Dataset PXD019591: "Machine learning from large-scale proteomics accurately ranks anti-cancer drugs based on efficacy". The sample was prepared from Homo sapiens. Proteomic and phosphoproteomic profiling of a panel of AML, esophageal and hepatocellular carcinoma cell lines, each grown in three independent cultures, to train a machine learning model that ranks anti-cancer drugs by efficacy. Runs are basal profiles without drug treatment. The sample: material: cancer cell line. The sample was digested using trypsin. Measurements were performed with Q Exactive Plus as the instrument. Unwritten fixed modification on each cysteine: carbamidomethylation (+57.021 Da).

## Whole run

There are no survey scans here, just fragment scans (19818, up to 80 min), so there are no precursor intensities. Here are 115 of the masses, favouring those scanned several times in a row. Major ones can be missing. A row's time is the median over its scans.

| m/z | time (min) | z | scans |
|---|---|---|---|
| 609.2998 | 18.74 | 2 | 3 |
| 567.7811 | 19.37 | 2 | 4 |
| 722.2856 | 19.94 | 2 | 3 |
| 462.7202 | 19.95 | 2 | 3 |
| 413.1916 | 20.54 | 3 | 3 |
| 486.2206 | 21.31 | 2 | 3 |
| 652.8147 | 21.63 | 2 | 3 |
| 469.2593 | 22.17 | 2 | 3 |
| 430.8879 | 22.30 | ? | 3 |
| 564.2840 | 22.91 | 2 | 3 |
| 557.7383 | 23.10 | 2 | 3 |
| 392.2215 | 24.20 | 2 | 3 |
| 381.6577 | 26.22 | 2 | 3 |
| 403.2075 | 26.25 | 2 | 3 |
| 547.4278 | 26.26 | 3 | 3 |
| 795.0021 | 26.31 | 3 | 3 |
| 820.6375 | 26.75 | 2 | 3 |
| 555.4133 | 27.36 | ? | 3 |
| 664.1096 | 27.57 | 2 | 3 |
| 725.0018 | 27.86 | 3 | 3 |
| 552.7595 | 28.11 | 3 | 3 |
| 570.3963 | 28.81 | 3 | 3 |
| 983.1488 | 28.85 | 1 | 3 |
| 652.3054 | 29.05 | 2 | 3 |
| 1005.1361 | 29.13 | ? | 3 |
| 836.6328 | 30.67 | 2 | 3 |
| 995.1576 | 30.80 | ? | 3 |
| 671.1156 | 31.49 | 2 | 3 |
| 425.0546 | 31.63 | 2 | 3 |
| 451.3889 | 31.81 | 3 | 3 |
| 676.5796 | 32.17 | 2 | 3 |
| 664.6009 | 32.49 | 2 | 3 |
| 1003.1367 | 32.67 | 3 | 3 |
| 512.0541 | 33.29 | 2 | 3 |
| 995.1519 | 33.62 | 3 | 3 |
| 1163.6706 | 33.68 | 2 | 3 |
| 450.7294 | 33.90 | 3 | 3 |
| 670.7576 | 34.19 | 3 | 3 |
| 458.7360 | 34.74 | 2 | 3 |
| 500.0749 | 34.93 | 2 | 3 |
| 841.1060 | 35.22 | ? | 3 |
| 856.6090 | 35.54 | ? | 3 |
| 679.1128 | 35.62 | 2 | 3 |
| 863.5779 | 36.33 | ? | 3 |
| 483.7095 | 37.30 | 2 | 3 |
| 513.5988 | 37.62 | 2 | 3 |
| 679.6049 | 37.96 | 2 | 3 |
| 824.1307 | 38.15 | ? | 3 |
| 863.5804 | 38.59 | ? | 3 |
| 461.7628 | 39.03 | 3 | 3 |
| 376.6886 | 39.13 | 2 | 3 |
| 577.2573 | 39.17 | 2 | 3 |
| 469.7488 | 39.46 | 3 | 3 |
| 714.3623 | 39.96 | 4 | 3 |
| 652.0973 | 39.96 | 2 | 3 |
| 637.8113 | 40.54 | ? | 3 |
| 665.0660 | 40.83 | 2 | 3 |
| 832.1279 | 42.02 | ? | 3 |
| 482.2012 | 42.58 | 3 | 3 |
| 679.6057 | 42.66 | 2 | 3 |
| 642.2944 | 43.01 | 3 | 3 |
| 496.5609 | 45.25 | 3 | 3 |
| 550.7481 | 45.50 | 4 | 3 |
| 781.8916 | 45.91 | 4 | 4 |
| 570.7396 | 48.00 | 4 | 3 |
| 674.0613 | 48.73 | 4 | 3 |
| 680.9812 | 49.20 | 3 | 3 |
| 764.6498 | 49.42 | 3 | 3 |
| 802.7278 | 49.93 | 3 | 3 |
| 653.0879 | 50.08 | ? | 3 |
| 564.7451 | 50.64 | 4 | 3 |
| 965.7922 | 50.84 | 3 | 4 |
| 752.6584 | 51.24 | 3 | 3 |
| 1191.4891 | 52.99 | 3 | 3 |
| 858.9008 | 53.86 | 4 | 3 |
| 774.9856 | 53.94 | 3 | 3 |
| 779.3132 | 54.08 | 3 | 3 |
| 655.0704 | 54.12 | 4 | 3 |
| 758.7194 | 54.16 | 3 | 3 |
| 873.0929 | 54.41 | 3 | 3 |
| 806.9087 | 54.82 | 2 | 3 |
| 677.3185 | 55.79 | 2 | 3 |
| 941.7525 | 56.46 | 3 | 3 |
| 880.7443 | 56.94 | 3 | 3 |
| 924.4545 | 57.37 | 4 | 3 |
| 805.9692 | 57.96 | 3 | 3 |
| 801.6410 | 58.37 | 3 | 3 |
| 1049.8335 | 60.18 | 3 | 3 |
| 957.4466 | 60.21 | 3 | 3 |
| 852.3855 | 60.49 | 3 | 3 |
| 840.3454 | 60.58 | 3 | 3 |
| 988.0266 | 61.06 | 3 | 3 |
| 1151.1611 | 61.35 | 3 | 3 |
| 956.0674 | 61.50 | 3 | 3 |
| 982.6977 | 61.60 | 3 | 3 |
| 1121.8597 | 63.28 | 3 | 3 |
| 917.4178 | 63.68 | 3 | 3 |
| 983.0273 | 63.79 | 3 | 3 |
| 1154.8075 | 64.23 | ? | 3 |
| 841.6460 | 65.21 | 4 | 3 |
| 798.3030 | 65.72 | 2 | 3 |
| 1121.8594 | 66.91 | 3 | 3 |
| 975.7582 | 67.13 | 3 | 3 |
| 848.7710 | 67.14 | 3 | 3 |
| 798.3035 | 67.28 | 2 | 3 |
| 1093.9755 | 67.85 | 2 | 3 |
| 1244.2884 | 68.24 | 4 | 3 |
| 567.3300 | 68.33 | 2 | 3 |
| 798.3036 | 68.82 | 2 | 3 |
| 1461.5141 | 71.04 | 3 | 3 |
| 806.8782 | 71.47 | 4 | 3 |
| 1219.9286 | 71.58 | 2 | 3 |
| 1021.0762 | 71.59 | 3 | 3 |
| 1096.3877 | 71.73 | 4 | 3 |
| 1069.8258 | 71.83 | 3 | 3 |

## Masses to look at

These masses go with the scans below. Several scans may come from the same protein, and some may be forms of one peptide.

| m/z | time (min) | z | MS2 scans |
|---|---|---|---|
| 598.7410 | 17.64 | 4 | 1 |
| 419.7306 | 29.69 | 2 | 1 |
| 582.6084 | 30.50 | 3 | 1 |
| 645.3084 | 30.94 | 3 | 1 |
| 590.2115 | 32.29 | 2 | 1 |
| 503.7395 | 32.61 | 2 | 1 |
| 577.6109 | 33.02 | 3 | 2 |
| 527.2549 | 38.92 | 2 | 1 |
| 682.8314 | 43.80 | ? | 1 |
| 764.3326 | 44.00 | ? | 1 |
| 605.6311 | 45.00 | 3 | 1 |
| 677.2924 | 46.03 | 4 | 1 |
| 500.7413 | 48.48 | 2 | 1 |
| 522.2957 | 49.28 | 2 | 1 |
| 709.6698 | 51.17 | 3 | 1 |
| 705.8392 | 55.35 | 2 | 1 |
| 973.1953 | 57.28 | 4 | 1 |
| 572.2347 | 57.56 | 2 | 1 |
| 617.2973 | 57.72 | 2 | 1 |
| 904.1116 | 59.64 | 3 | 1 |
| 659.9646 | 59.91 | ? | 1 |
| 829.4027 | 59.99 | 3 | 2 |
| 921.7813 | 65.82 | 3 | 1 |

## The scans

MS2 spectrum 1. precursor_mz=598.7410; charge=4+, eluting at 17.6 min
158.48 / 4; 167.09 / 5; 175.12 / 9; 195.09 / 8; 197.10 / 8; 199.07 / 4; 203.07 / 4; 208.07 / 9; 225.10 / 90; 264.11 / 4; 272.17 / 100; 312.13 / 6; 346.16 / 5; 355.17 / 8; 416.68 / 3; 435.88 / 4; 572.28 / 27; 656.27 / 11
Peak identities:
y1: 175.12
y2: 272.17
b2: 225.10
b3: 312.13
y6-H3PO4: 572.28
y7-H3PO4 2+: 355.17
a2: 197.10
internal-HG-CO: 167.09
internal-HG: 195.09
internal-SD: 203.07
Suggested sequence: SHSDASVGSHSSTESEHGSSS(+79.97)PR
Confidence: 0.75
Lower-ranked matches: SHSDASVGSHSSTESEHGS(+79.97)SSPR (0.05); SHSDASVGSHSSTESEHGSS(+79.97)SPR (0.05)
Same sequence; the site is what is uncertain.

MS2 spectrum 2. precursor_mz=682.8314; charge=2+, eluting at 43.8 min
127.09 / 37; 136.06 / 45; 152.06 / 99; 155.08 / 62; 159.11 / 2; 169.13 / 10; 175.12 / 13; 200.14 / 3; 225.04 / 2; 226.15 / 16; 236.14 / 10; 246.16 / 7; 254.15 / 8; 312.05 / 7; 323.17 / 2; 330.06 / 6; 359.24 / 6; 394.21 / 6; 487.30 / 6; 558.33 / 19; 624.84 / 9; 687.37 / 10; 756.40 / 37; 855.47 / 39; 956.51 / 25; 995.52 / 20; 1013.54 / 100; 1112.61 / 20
Peak identities:
y1: 175.12
y2: 246.16
y3: 359.24
y4: 487.30
y5: 558.33
y6: 687.37
b2: 155.08
b3: 254.15
y7-H3PO4: 756.40
y8-H3PO4: 855.47
y9-H3PO4: 956.51
y10-H3PO4: 1013.54
y11-H3PO4: 1112.61
b3-H2O: 236.14
b5-H2O: 394.21
a2: 127.09
Suggested sequence: GPVGTVS(+79.97)EAQLAR
Confidence: 0.99

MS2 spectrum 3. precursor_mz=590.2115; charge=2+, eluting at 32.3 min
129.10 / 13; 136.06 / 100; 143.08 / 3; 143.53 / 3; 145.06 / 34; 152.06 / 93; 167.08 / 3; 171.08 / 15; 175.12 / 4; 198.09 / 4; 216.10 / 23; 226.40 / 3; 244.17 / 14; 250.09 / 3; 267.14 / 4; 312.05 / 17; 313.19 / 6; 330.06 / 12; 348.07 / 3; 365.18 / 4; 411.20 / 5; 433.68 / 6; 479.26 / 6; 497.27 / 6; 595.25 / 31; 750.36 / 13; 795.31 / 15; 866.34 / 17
Peak identities:
y2: 244.17
y5: 595.25
b2: 145.06
b3: 216.10
y1-H2O: 129.10
y3-H3PO4: 313.19
y5-H3PO4: 497.27
y7-H3PO4: 795.31
y8-H3PO4: 866.34
y8-H3PO4 2+: 433.68
b3-H2O: 198.09
Suggested sequence: SGAAS(+79.97)MPSS(+79.97)PK
Confidence: 0.95

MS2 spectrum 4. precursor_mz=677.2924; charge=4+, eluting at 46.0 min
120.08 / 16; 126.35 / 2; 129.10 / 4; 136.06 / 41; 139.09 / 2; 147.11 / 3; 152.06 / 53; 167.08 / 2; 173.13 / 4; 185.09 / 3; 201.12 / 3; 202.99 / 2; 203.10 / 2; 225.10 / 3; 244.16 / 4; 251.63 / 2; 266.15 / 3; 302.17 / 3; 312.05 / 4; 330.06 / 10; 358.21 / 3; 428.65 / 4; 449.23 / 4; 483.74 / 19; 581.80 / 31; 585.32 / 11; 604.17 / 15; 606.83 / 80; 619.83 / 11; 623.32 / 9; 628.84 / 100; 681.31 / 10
Peak identities:
y1: 147.11
y2: 244.16
y3: 358.21
y8 2+: 449.23
y12 2+: 681.31
b2: 225.10
b7 2+: 428.65
y1-H2O: 129.10
y9-H3PO4 2+: 483.74
y11-H3PO4 2+: 581.80
b5-H2O: 604.17
internal-TTV: 302.17
F immonium: 120.08
Suggested sequence: HSS(+79.97)ETFSSTTTVTPVS(+79.97)PSFAHNPK
Confidence: 0.50
Lower-ranked matches: HS(+79.97)SETFSSTTTVTPVS(+79.97)PSFAHNPK (0.10); HSSET(+79.97)FSSTTTVTPVS(+79.97)PSFAHNPK (0.10); HSSETFS(+79.97)STTTVTPVS(+79.97)PSFAHNPK (0.05)
Same sequence; the site is what is uncertain.

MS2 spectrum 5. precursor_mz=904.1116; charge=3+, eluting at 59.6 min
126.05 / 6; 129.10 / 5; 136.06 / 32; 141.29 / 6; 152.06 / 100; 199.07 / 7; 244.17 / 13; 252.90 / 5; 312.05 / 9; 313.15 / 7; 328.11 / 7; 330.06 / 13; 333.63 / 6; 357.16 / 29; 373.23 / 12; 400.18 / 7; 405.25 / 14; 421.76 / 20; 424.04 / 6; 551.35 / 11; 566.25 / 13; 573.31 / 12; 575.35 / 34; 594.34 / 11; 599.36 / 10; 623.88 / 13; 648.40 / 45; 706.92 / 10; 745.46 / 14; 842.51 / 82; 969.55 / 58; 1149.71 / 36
Peak identities:
y2: 244.17
y5: 551.35
y6: 648.40
y7: 745.46
y7 2+: 373.23
y8: 842.51
y8 2+: 421.76
y11: 1149.71
y11 2+: 575.35
y12 2+: 623.88
y1-H2O: 129.10
y14-H3PO4 2+: 706.92
b2-H2O: 199.07
b3-H2O: 328.11
internal-PTN: 313.15
internal-VCP: 357.16
internal-PPPL: 405.25
internal-PPPLPP: 599.36
Suggested sequence: ESEVCPVPTNSPS(+79.97)PPPLPPPPPLPK
Confidence: 0.60
Lower-ranked matches: ESEVCPVPTNS(+79.97)PSPPPLPPPPPLPK (0.20); ES(+79.97)EVCPVPTNSPSPPPLPPPPPLPK (0.10)
Same sequence; the site is what is uncertain.

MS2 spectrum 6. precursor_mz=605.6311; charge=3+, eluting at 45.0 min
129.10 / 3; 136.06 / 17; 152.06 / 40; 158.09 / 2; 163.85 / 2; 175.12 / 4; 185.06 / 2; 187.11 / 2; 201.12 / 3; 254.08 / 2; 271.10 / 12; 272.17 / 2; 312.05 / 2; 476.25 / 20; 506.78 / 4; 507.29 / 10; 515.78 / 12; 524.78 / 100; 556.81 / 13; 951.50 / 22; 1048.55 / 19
Peak identities:
y1: 175.12
y2: 272.17
y9: 951.50
y9 2+: 476.25
y10: 1048.55
y10 2+: 524.78
y1-NH3: 158.09
y10-H2O 2+: 515.78
b2-NH3: 185.06
b3-H3PO4: 271.10
internal-VS: 187.11
internal-SL: 201.12
Suggested sequence: SNS(+79.97)VSLVPPGSSHTLPR
Confidence: 0.50
Lower-ranked matches: SNSVS(+79.97)LVPPGSSHTLPR (0.25); S(+79.97)NSVSLVPPGSSHTLPR (0.15)
Same sequence; the site is what is uncertain.

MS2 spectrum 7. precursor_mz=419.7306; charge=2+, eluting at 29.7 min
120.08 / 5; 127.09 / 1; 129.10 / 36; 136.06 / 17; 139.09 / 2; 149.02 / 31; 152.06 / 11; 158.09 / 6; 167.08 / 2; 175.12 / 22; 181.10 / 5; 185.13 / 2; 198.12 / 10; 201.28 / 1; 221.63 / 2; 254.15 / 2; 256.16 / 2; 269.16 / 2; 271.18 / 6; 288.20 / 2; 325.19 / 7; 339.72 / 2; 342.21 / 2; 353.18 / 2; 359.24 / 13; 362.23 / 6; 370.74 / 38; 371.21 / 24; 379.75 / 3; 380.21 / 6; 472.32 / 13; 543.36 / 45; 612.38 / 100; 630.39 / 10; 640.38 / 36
Peak identities:
y1: 175.12
y2: 288.20
y3: 359.24
y4: 472.32
y5: 543.36
y1-NH3: 158.09
y2-NH3: 271.18
y3-NH3: 342.21
y6-H3PO4: 612.38
b2-H3PO4: 198.12
b3-H3PO4: 269.16
precursor-H3PO4 2+: 370.74
internal-AL: 185.13
internal-ALA: 256.16
Suggested sequence: KS(+79.97)ALALR
Confidence: 0.99

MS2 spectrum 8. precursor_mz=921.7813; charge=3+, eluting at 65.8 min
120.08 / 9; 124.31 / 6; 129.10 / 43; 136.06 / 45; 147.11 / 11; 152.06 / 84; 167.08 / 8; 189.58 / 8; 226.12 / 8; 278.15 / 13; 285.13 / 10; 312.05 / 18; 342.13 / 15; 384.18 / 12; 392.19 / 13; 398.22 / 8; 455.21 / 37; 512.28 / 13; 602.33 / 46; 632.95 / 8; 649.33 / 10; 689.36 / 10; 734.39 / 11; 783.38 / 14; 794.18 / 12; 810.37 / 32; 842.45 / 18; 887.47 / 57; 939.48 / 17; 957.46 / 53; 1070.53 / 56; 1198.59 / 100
Peak identities:
y1: 147.11
y2: 278.15
y3: 392.19
y5: 602.33
y6: 689.36
y8: 887.47
y14 2+: 783.38
b3: 342.13
b4: 455.21
b7: 810.37
b8: 957.46
b9: 1070.53
b10: 1198.59
y1-H2O: 129.10
y14-H3PO4 2+: 734.39
internal-QP: 226.12
internal-HF: 285.13
internal-QPSA: 384.18
internal-HFI: 398.22
internal-PSAQK: 512.28
F immonium: 120.08
Suggested sequence: (-17.03)-QTELFAHFIQPSAQKS(+79.97)PTSPLNMK
Confidence: 0.90
Lower-ranked matches: (-17.03)-QTELFAHFIQPS(+79.97)AQKSPTSPLNMK (0.10)
Same sequence; the site is what is uncertain.

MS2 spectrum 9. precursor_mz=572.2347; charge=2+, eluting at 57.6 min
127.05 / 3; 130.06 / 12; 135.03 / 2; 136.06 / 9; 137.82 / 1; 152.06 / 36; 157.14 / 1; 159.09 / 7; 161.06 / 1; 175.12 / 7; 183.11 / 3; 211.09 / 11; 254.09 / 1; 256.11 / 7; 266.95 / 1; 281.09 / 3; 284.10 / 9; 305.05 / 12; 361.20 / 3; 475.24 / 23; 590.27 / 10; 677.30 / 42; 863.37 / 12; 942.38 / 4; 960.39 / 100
Peak identities:
y1: 175.12
y2: 361.20
y3: 475.24
y4: 590.27
y5: 677.30
b2: 281.09
b2-H3PO4: 183.11
W immonium: 159.09
Suggested sequence: LS(+79.97)WSDNWR
Confidence: 0.99

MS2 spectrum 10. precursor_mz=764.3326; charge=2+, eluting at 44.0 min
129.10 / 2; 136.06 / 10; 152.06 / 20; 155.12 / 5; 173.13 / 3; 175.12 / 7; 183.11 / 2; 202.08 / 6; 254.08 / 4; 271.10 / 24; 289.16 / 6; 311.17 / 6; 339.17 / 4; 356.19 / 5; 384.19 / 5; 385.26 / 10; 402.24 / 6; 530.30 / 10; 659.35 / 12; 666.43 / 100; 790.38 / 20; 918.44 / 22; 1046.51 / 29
Peak identities:
y1: 175.12
y2: 289.16
y3: 402.24
y4: 530.30
y5: 659.35
y6: 790.38
y7: 918.44
y8: 1046.51
b2: 202.08
b3-H3PO4: 271.10
b4-H3PO4: 384.19
internal-QLN: 356.19
Suggested sequence: SNS(+79.97)IQQMEQLNR
Confidence: 0.95
Lower-ranked matches: S(+79.97)NSIQQMEQLNR (0.05)
Same sequence; the site is what is uncertain.

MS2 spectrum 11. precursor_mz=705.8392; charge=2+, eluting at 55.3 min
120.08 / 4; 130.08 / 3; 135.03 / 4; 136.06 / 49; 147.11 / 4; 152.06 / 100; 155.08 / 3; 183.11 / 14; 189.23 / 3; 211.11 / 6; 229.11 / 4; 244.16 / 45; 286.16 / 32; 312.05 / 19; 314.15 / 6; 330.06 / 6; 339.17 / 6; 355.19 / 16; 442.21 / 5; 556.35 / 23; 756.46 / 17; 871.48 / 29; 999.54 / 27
Peak identities:
y1: 147.11
y2: 244.16
y5: 556.35
y7: 756.46
y8: 871.48
y9: 999.54
y1-NH3: 130.08
y3-NH3: 355.19
b3-H3PO4: 314.15
b4-H3PO4: 442.21
Suggested sequence: MS(+79.97)IQDSLALQPK
Confidence: 0.99

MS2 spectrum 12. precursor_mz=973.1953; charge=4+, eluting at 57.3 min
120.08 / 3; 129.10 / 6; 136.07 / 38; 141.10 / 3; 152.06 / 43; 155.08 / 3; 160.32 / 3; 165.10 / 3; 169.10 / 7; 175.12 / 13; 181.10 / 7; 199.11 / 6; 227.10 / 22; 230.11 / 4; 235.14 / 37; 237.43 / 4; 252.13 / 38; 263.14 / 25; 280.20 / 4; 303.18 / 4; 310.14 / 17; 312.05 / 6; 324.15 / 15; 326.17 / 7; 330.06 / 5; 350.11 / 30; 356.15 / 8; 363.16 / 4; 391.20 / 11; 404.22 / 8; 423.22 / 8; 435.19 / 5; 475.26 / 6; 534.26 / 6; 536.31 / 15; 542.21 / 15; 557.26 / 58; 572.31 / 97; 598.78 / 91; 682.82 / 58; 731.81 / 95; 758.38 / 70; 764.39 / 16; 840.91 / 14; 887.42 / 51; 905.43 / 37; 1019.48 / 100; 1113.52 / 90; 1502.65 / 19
Peak identities:
y1: 175.12
y2: 303.18
y3: 404.22
y4: 475.26
y5: 572.31
y7: 758.38
y8: 887.42
y10: 1113.52
y10 2+: 557.26
y13 2+: 731.81
b2: 263.14
b3: 391.20
y11-H3PO4 2+: 598.78
y13-H3PO4 2+: 682.82
a2: 235.14
internal-PA-CO: 141.10
internal-GP: 155.08
internal-PA: 169.10
internal-PE-CO: 199.11
internal-PE: 227.10
internal-TQ: 230.11
internal-PPE: 324.15
internal-PEV: 326.17
internal-PAT(+79.97): 350.11
internal-PEE: 356.15
internal-QFS: 363.16
internal-PPEV: 423.22
internal-PPEVI: 536.31
internal-PEEGE: 542.21
F immonium: 120.08
Suggested sequence: YVQPPEVIGPMRPEQFSDEVEPAT(+79.97)PEEGEPATQR
Confidence: 0.90

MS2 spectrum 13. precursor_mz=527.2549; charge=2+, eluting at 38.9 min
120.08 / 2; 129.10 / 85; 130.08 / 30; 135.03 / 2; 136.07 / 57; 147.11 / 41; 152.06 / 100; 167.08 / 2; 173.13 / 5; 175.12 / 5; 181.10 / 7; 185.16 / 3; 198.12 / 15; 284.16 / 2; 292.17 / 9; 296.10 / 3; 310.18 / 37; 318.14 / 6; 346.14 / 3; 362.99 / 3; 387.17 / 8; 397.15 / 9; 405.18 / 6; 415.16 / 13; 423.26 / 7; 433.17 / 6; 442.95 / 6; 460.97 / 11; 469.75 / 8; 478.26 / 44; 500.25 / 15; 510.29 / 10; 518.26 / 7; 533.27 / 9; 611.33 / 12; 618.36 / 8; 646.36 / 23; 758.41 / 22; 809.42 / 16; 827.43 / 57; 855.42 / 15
Peak identities:
y1: 147.11
y2: 310.18
y3: 423.26
y4: 510.29
y5: 611.33
y6: 758.41
b2: 296.10
y1-H2O: 129.10
y1-NH3: 130.08
y2-H2O: 292.17
y7-H3PO4: 827.43
b2-H3PO4: 198.12
b5-H3PO4: 533.27
b6-H3PO4: 646.36
b7-H3PO4: 809.42
precursor-H3PO4 2+: 478.26
F immonium: 120.08
Suggested sequence: KS(+79.97)FTSLYK
Confidence: 0.99

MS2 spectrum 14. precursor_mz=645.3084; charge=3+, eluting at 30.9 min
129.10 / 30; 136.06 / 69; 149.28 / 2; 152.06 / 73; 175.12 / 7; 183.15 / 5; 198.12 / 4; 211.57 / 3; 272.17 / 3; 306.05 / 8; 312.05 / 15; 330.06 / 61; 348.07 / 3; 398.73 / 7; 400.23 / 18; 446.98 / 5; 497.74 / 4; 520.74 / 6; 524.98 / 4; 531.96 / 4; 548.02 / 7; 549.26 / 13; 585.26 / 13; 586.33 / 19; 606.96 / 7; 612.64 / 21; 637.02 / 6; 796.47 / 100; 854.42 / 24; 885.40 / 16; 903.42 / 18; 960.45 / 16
Peak identities:
y1: 175.12
y4: 400.23
y6: 586.33
y8: 796.47
y8 2+: 398.73
y18 2+: 903.42
y18-H3PO4 2+: 854.42
b2-H3PO4: 198.12
b11-H3PO4 2+: 520.74
precursor-H3PO4 3+: 612.64
Suggested sequence: KS(+79.97)QSSGSSATHPISVPGAR
Confidence: 0.20
Lower-ranked matches: KSQS(+79.97)SGSSATHPISVPGAR (0.15); KSQSSGSS(+79.97)ATHPISVPGAR (0.15); KSQSS(+79.97)GSSATHPISVPGAR (0.15)
Same sequence; the site is what is uncertain.

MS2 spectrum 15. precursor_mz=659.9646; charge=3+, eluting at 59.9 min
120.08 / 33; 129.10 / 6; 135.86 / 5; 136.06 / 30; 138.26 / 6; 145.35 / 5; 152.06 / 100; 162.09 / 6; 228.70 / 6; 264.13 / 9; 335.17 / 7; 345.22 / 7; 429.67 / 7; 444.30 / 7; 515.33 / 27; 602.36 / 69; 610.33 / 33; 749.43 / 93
Peak identities:
y3: 345.22
y4: 444.30
y5: 515.33
y6: 602.36
y7: 749.43
b3-H3PO4: 264.13
b4-H3PO4: 335.17
F immonium: 120.08
Suggested sequence: S(+79.97)PPACSSSSSSLFSAVVAR isolated at M+1
Confidence: 0.90

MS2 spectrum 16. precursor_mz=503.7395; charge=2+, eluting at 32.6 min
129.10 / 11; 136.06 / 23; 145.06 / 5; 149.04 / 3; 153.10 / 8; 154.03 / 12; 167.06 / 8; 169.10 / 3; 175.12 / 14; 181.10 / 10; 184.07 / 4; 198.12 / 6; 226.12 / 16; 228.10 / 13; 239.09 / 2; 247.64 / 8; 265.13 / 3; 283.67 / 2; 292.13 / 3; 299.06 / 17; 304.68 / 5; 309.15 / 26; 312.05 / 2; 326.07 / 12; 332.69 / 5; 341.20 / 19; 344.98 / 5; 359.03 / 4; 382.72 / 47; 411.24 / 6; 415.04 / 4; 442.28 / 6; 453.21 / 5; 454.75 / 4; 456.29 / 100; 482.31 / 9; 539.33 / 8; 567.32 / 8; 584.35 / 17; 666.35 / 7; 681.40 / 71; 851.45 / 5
Peak identities:
y1: 175.12
y4: 456.29
y5: 584.35
y6: 681.40
y6 2+: 341.20
b2: 145.06
b3: 326.07
y5-NH3: 567.32
y6-NH3 2+: 332.69
y7-H3PO4 2+: 382.72
y8-H3PO4 2+: 411.24
b3-H3PO4: 228.10
b5-H3PO4: 453.21
precursor-H3PO4 2+: 454.75
internal-PA: 169.10
internal-PQ-CO: 198.12
internal-PQ: 226.12
Suggested sequence: SGT(+79.97)PQPALR
Confidence: 0.99

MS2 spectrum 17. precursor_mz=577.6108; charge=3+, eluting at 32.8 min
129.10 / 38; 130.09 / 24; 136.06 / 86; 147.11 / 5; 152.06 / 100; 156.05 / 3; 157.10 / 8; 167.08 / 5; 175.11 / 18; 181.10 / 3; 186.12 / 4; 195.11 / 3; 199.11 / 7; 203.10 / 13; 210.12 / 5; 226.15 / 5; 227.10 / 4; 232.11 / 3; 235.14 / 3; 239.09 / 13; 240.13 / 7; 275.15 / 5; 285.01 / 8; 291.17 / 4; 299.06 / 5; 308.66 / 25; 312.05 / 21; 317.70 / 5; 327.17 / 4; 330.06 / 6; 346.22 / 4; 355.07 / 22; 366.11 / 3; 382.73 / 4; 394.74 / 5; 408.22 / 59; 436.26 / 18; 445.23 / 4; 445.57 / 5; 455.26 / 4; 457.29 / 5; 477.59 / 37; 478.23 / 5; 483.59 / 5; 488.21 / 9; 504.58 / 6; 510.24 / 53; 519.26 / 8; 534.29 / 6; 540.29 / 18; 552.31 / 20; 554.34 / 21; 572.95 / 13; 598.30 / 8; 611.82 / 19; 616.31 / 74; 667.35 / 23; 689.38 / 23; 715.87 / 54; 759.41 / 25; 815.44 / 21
Peak identities:
y1: 147.11
y3: 291.17
y5: 519.26
y6: 616.31
y6 2+: 308.66
y14 3+: 510.24
b2: 203.10
y1-H2O: 129.10
y1-NH3: 130.09
y2-H2O: 186.12
y6-H2O: 598.30
y13-H3PO4 2+: 667.35
y14-H3PO4 2+: 715.87
a2: 175.11
internal-PTQ: 327.17
internal-PTQK: 455.26
internal-PPTQK: 552.31
Suggested sequence: TTPPTQKPPS(+79.97)PPMSGK
Confidence: 0.80
Lower-ranked matches: TTPPT(+79.97)QKPPSPPMSGK (0.10)
Same sequence; the site is what is uncertain.

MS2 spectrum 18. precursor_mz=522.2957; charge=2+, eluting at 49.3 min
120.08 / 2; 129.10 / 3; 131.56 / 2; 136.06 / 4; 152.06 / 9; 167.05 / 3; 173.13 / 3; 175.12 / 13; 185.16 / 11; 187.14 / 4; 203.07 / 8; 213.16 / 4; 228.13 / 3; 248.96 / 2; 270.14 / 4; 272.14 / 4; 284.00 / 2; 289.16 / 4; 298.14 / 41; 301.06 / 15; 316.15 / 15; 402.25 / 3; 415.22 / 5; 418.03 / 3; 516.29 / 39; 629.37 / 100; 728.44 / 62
Peak identities:
y1: 175.12
y2: 289.16
y3: 402.25
y4: 516.29
y5: 629.37
y6: 728.44
b2: 203.07
b3: 316.15
b4: 415.22
y2-NH3: 272.14
b3-H2O: 298.14
internal-LV-CO: 185.16
internal-LV: 213.16
internal-IN: 228.13
Suggested sequence: DSLVINLNR
Confidence: 0.99

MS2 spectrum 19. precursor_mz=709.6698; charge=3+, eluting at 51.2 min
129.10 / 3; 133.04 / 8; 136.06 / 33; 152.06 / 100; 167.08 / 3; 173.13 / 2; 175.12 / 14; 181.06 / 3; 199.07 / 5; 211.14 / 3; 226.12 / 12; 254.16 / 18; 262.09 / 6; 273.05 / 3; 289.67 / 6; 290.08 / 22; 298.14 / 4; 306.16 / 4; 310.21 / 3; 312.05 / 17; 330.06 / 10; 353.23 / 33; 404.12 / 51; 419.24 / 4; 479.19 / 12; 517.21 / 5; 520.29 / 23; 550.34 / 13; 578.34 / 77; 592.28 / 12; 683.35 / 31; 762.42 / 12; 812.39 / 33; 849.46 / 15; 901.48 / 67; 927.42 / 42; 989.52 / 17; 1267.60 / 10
Peak identities:
y1: 175.12
y2: 306.16
y3: 419.24
y4: 520.29
y5: 683.35
y6: 812.39
y7: 927.42
b2: 254.16
b3: 353.23
b5: 578.34
b5 2+: 289.67
b7: 762.42
b8: 849.46
y11-H3PO4: 1267.60
b10-H3PO4: 989.52
b11-NH3 2+: 592.28
a5: 550.34
internal-PQ: 226.12
Suggested sequence: RPVPQPSSAS(+79.97)LDEYTLMR
Confidence: 0.80
Lower-ranked matches: RPVPQPSS(+79.97)ASLDEYTLMR (0.20)
Same sequence; the site is what is uncertain.

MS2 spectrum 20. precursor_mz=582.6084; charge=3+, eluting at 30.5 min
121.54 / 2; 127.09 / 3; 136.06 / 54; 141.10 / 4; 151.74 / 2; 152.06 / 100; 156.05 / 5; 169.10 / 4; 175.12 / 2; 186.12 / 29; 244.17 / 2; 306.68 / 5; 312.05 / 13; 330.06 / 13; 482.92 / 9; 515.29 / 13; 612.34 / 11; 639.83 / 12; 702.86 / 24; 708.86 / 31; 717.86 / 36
Peak identities:
y1: 175.12
y5: 515.29
y6: 612.34
y6 2+: 306.68
y11 2+: 639.83
y13-H3PO4 2+: 717.86
a2: 186.12
Suggested sequence: NVSS(+79.97)PHREFPPATAR
Confidence: 0.75
Lower-ranked matches: NVS(+79.97)SPHREFPPATAR (0.15)
Same sequence; the site is what is uncertain.

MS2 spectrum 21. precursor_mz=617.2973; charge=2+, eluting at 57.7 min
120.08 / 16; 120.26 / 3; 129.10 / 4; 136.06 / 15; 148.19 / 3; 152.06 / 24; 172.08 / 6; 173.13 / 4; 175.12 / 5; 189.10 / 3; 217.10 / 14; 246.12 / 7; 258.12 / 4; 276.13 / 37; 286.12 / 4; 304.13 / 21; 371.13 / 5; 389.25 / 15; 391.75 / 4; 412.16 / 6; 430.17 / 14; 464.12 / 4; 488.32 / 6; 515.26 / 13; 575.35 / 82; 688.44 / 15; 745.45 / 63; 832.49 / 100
Peak identities:
y1: 175.12
y3: 389.25
y4: 488.32
y5: 575.35
y6: 688.44
y7: 745.45
y8: 832.49
b3-H3PO4: 304.13
F immonium: 120.08
Suggested sequence: SS(+79.97)FSGISVLTR
Confidence: 0.60
Lower-ranked matches: S(+79.97)SFSGISVLTR (0.35)
Same sequence; the site is what is uncertain.

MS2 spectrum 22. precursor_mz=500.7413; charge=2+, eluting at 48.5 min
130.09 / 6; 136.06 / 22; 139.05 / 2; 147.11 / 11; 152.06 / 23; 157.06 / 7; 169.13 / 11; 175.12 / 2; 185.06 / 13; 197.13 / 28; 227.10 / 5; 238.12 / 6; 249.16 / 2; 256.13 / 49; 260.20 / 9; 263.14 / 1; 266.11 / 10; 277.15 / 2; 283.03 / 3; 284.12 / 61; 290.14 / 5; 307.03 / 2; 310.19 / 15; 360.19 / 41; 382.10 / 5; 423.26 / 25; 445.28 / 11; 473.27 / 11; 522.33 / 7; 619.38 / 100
Peak identities:
y1: 147.11
y2: 260.20
y3: 423.26
y4: 522.33
y5: 619.38
y5 2+: 310.19
b2: 283.03
b3: 382.10
y1-NH3: 130.09
b2-H3PO4: 185.06
b3-H3PO4: 284.12
internal-VP-CO: 169.13
internal-VP: 197.13
internal-YL-CO: 249.16
internal-VY: 263.14
internal-YL: 277.15
internal-PVY: 360.19
internal-PVYL: 473.27
Suggested sequence: S(+79.97)DVPVYLK
Confidence: 0.99

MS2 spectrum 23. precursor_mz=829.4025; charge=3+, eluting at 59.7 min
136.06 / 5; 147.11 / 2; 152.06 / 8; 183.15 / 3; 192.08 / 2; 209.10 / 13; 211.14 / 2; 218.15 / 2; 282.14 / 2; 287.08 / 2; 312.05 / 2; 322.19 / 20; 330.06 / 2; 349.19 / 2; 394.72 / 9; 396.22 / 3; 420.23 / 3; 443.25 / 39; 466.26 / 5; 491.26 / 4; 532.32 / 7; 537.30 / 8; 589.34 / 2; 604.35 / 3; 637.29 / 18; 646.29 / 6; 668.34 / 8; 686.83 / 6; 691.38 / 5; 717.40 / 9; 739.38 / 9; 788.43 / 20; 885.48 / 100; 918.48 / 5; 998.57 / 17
Peak identities:
y1: 147.11
y2: 218.15
y3: 349.19
y4: 420.23
y5: 491.26
y6: 604.35
y7: 691.38
y8: 788.43
y8 2+: 394.72
y9: 885.48
y9 2+: 443.25
y10: 998.57
b2: 209.10
b3: 322.19
b5: 532.32
b6: 589.34
b7: 717.40
b9: 918.48
b13-H3PO4 2+: 646.29
internal-LP-CO: 183.15
internal-LP: 211.14
internal-PPS: 282.14
internal-PLGQ: 396.22
internal-PPSLA: 466.26
internal-PPSLAA: 537.30
Suggested sequence: AHLPLGQSNS(+79.97)CGSVLPPSLAAMAK
Confidence: 0.50
Lower-ranked matches: AHLPLGQSNSCGS(+79.97)VLPPSLAAMAK (0.40); AHLPLGQS(+79.97)NSCGSVLPPSLAAMAK (0.10)
Same sequence; the site is what is uncertain.

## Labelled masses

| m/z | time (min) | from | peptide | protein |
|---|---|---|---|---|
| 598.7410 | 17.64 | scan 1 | SHSDASVGSHSSTESEHGSSS(+79.97)PR (site uncertain) | DNMBP |
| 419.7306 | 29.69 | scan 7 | KS(+79.97)ALALR | PALM2AKAP2 |
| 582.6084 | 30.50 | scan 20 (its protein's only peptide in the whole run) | NVSS(+79.97)PHREFPPATAR (site uncertain) | PSMF1 (rests on one peptide) |
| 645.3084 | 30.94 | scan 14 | KS(+79.97)QSSGSSATHPISVPGAR (only a guess) | IRS2, if the peptide is right |
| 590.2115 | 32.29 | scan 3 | SGAAS(+79.97)MPSS(+79.97)PK | PHLDB2 |
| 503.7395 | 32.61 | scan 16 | SGT(+79.97)PQPALR | PHLDB2 |
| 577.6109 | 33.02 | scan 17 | TTPPTQKPPS(+79.97)PPMSGK (site uncertain) | ABI2 |
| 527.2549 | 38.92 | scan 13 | KS(+79.97)FTSLYK | CEP170 |
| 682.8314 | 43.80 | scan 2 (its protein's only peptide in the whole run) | GPVGTVS(+79.97)EAQLAR | MYOF (rests on one peptide) |
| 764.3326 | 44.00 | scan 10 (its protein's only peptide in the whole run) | SNS(+79.97)IQQMEQLNR (site uncertain) | HECW2 (rests on one peptide) |
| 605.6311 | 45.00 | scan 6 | SNS(+79.97)VSLVPPGSSHTLPR (site uncertain) | RICTOR |
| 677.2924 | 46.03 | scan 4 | HSS(+79.97)ETFSSTTTVTPVS(+79.97)PSFAHNPK (only a guess) | IRS2, if the peptide is right |
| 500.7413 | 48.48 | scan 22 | S(+79.97)DVPVYLK | CEP170 |
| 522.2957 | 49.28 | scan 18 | DSLVINLNR | SUPT16H |
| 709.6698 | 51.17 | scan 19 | RPVPQPSSAS(+79.97)LDEYTLMR (site uncertain) | IRS2 |
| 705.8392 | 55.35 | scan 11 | MS(+79.97)IQDSLALQPK | PHLDB2 |
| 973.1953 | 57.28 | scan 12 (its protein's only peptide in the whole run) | YVQPPEVIGPMRPEQFSDEVEPAT(+79.97)PEEGEPATQR | GAGE5 (or a close relative) (rests on one peptide) |
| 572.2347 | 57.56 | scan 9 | LS(+79.97)WSDNWR | NT5C |
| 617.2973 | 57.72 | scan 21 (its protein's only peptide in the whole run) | SS(+79.97)FSGISVLTR (site uncertain) | R3HDM1 (rests on one peptide) |
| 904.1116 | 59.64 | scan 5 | ESEVCPVPTNSPS(+79.97)PPPLPPPPPLPK (site uncertain) | ZBTB21 |
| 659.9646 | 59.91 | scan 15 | S(+79.97)PPACSSSSSSLFSAVVAR isolated at M+1 | ERF |
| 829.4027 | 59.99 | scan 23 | AHLPLGQSNS(+79.97)CGSVLPPSLAAMAK (site uncertain) | PHLDB2 |
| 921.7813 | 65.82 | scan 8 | (-17.03)-QTELFAHFIQPSAQKS(+79.97)PTSPLNMK (site uncertain) | SMARCA1 |

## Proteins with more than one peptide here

- Scans 3, 11, 16 and 23: 4 peptides of Pleckstrin homology-like domain family B member 2 (PHLDB2, Q86SQ0). These scans cover residues 196-206, 211-222, 402-410 and 925-948 of its 1253 residues.
- Scans 13 and 22: 2 peptides of Centrosomal protein of 170 kDa (CEP170, Q5SW79). These scans cover residues 359-366 and 957-964 of its 1584 residues.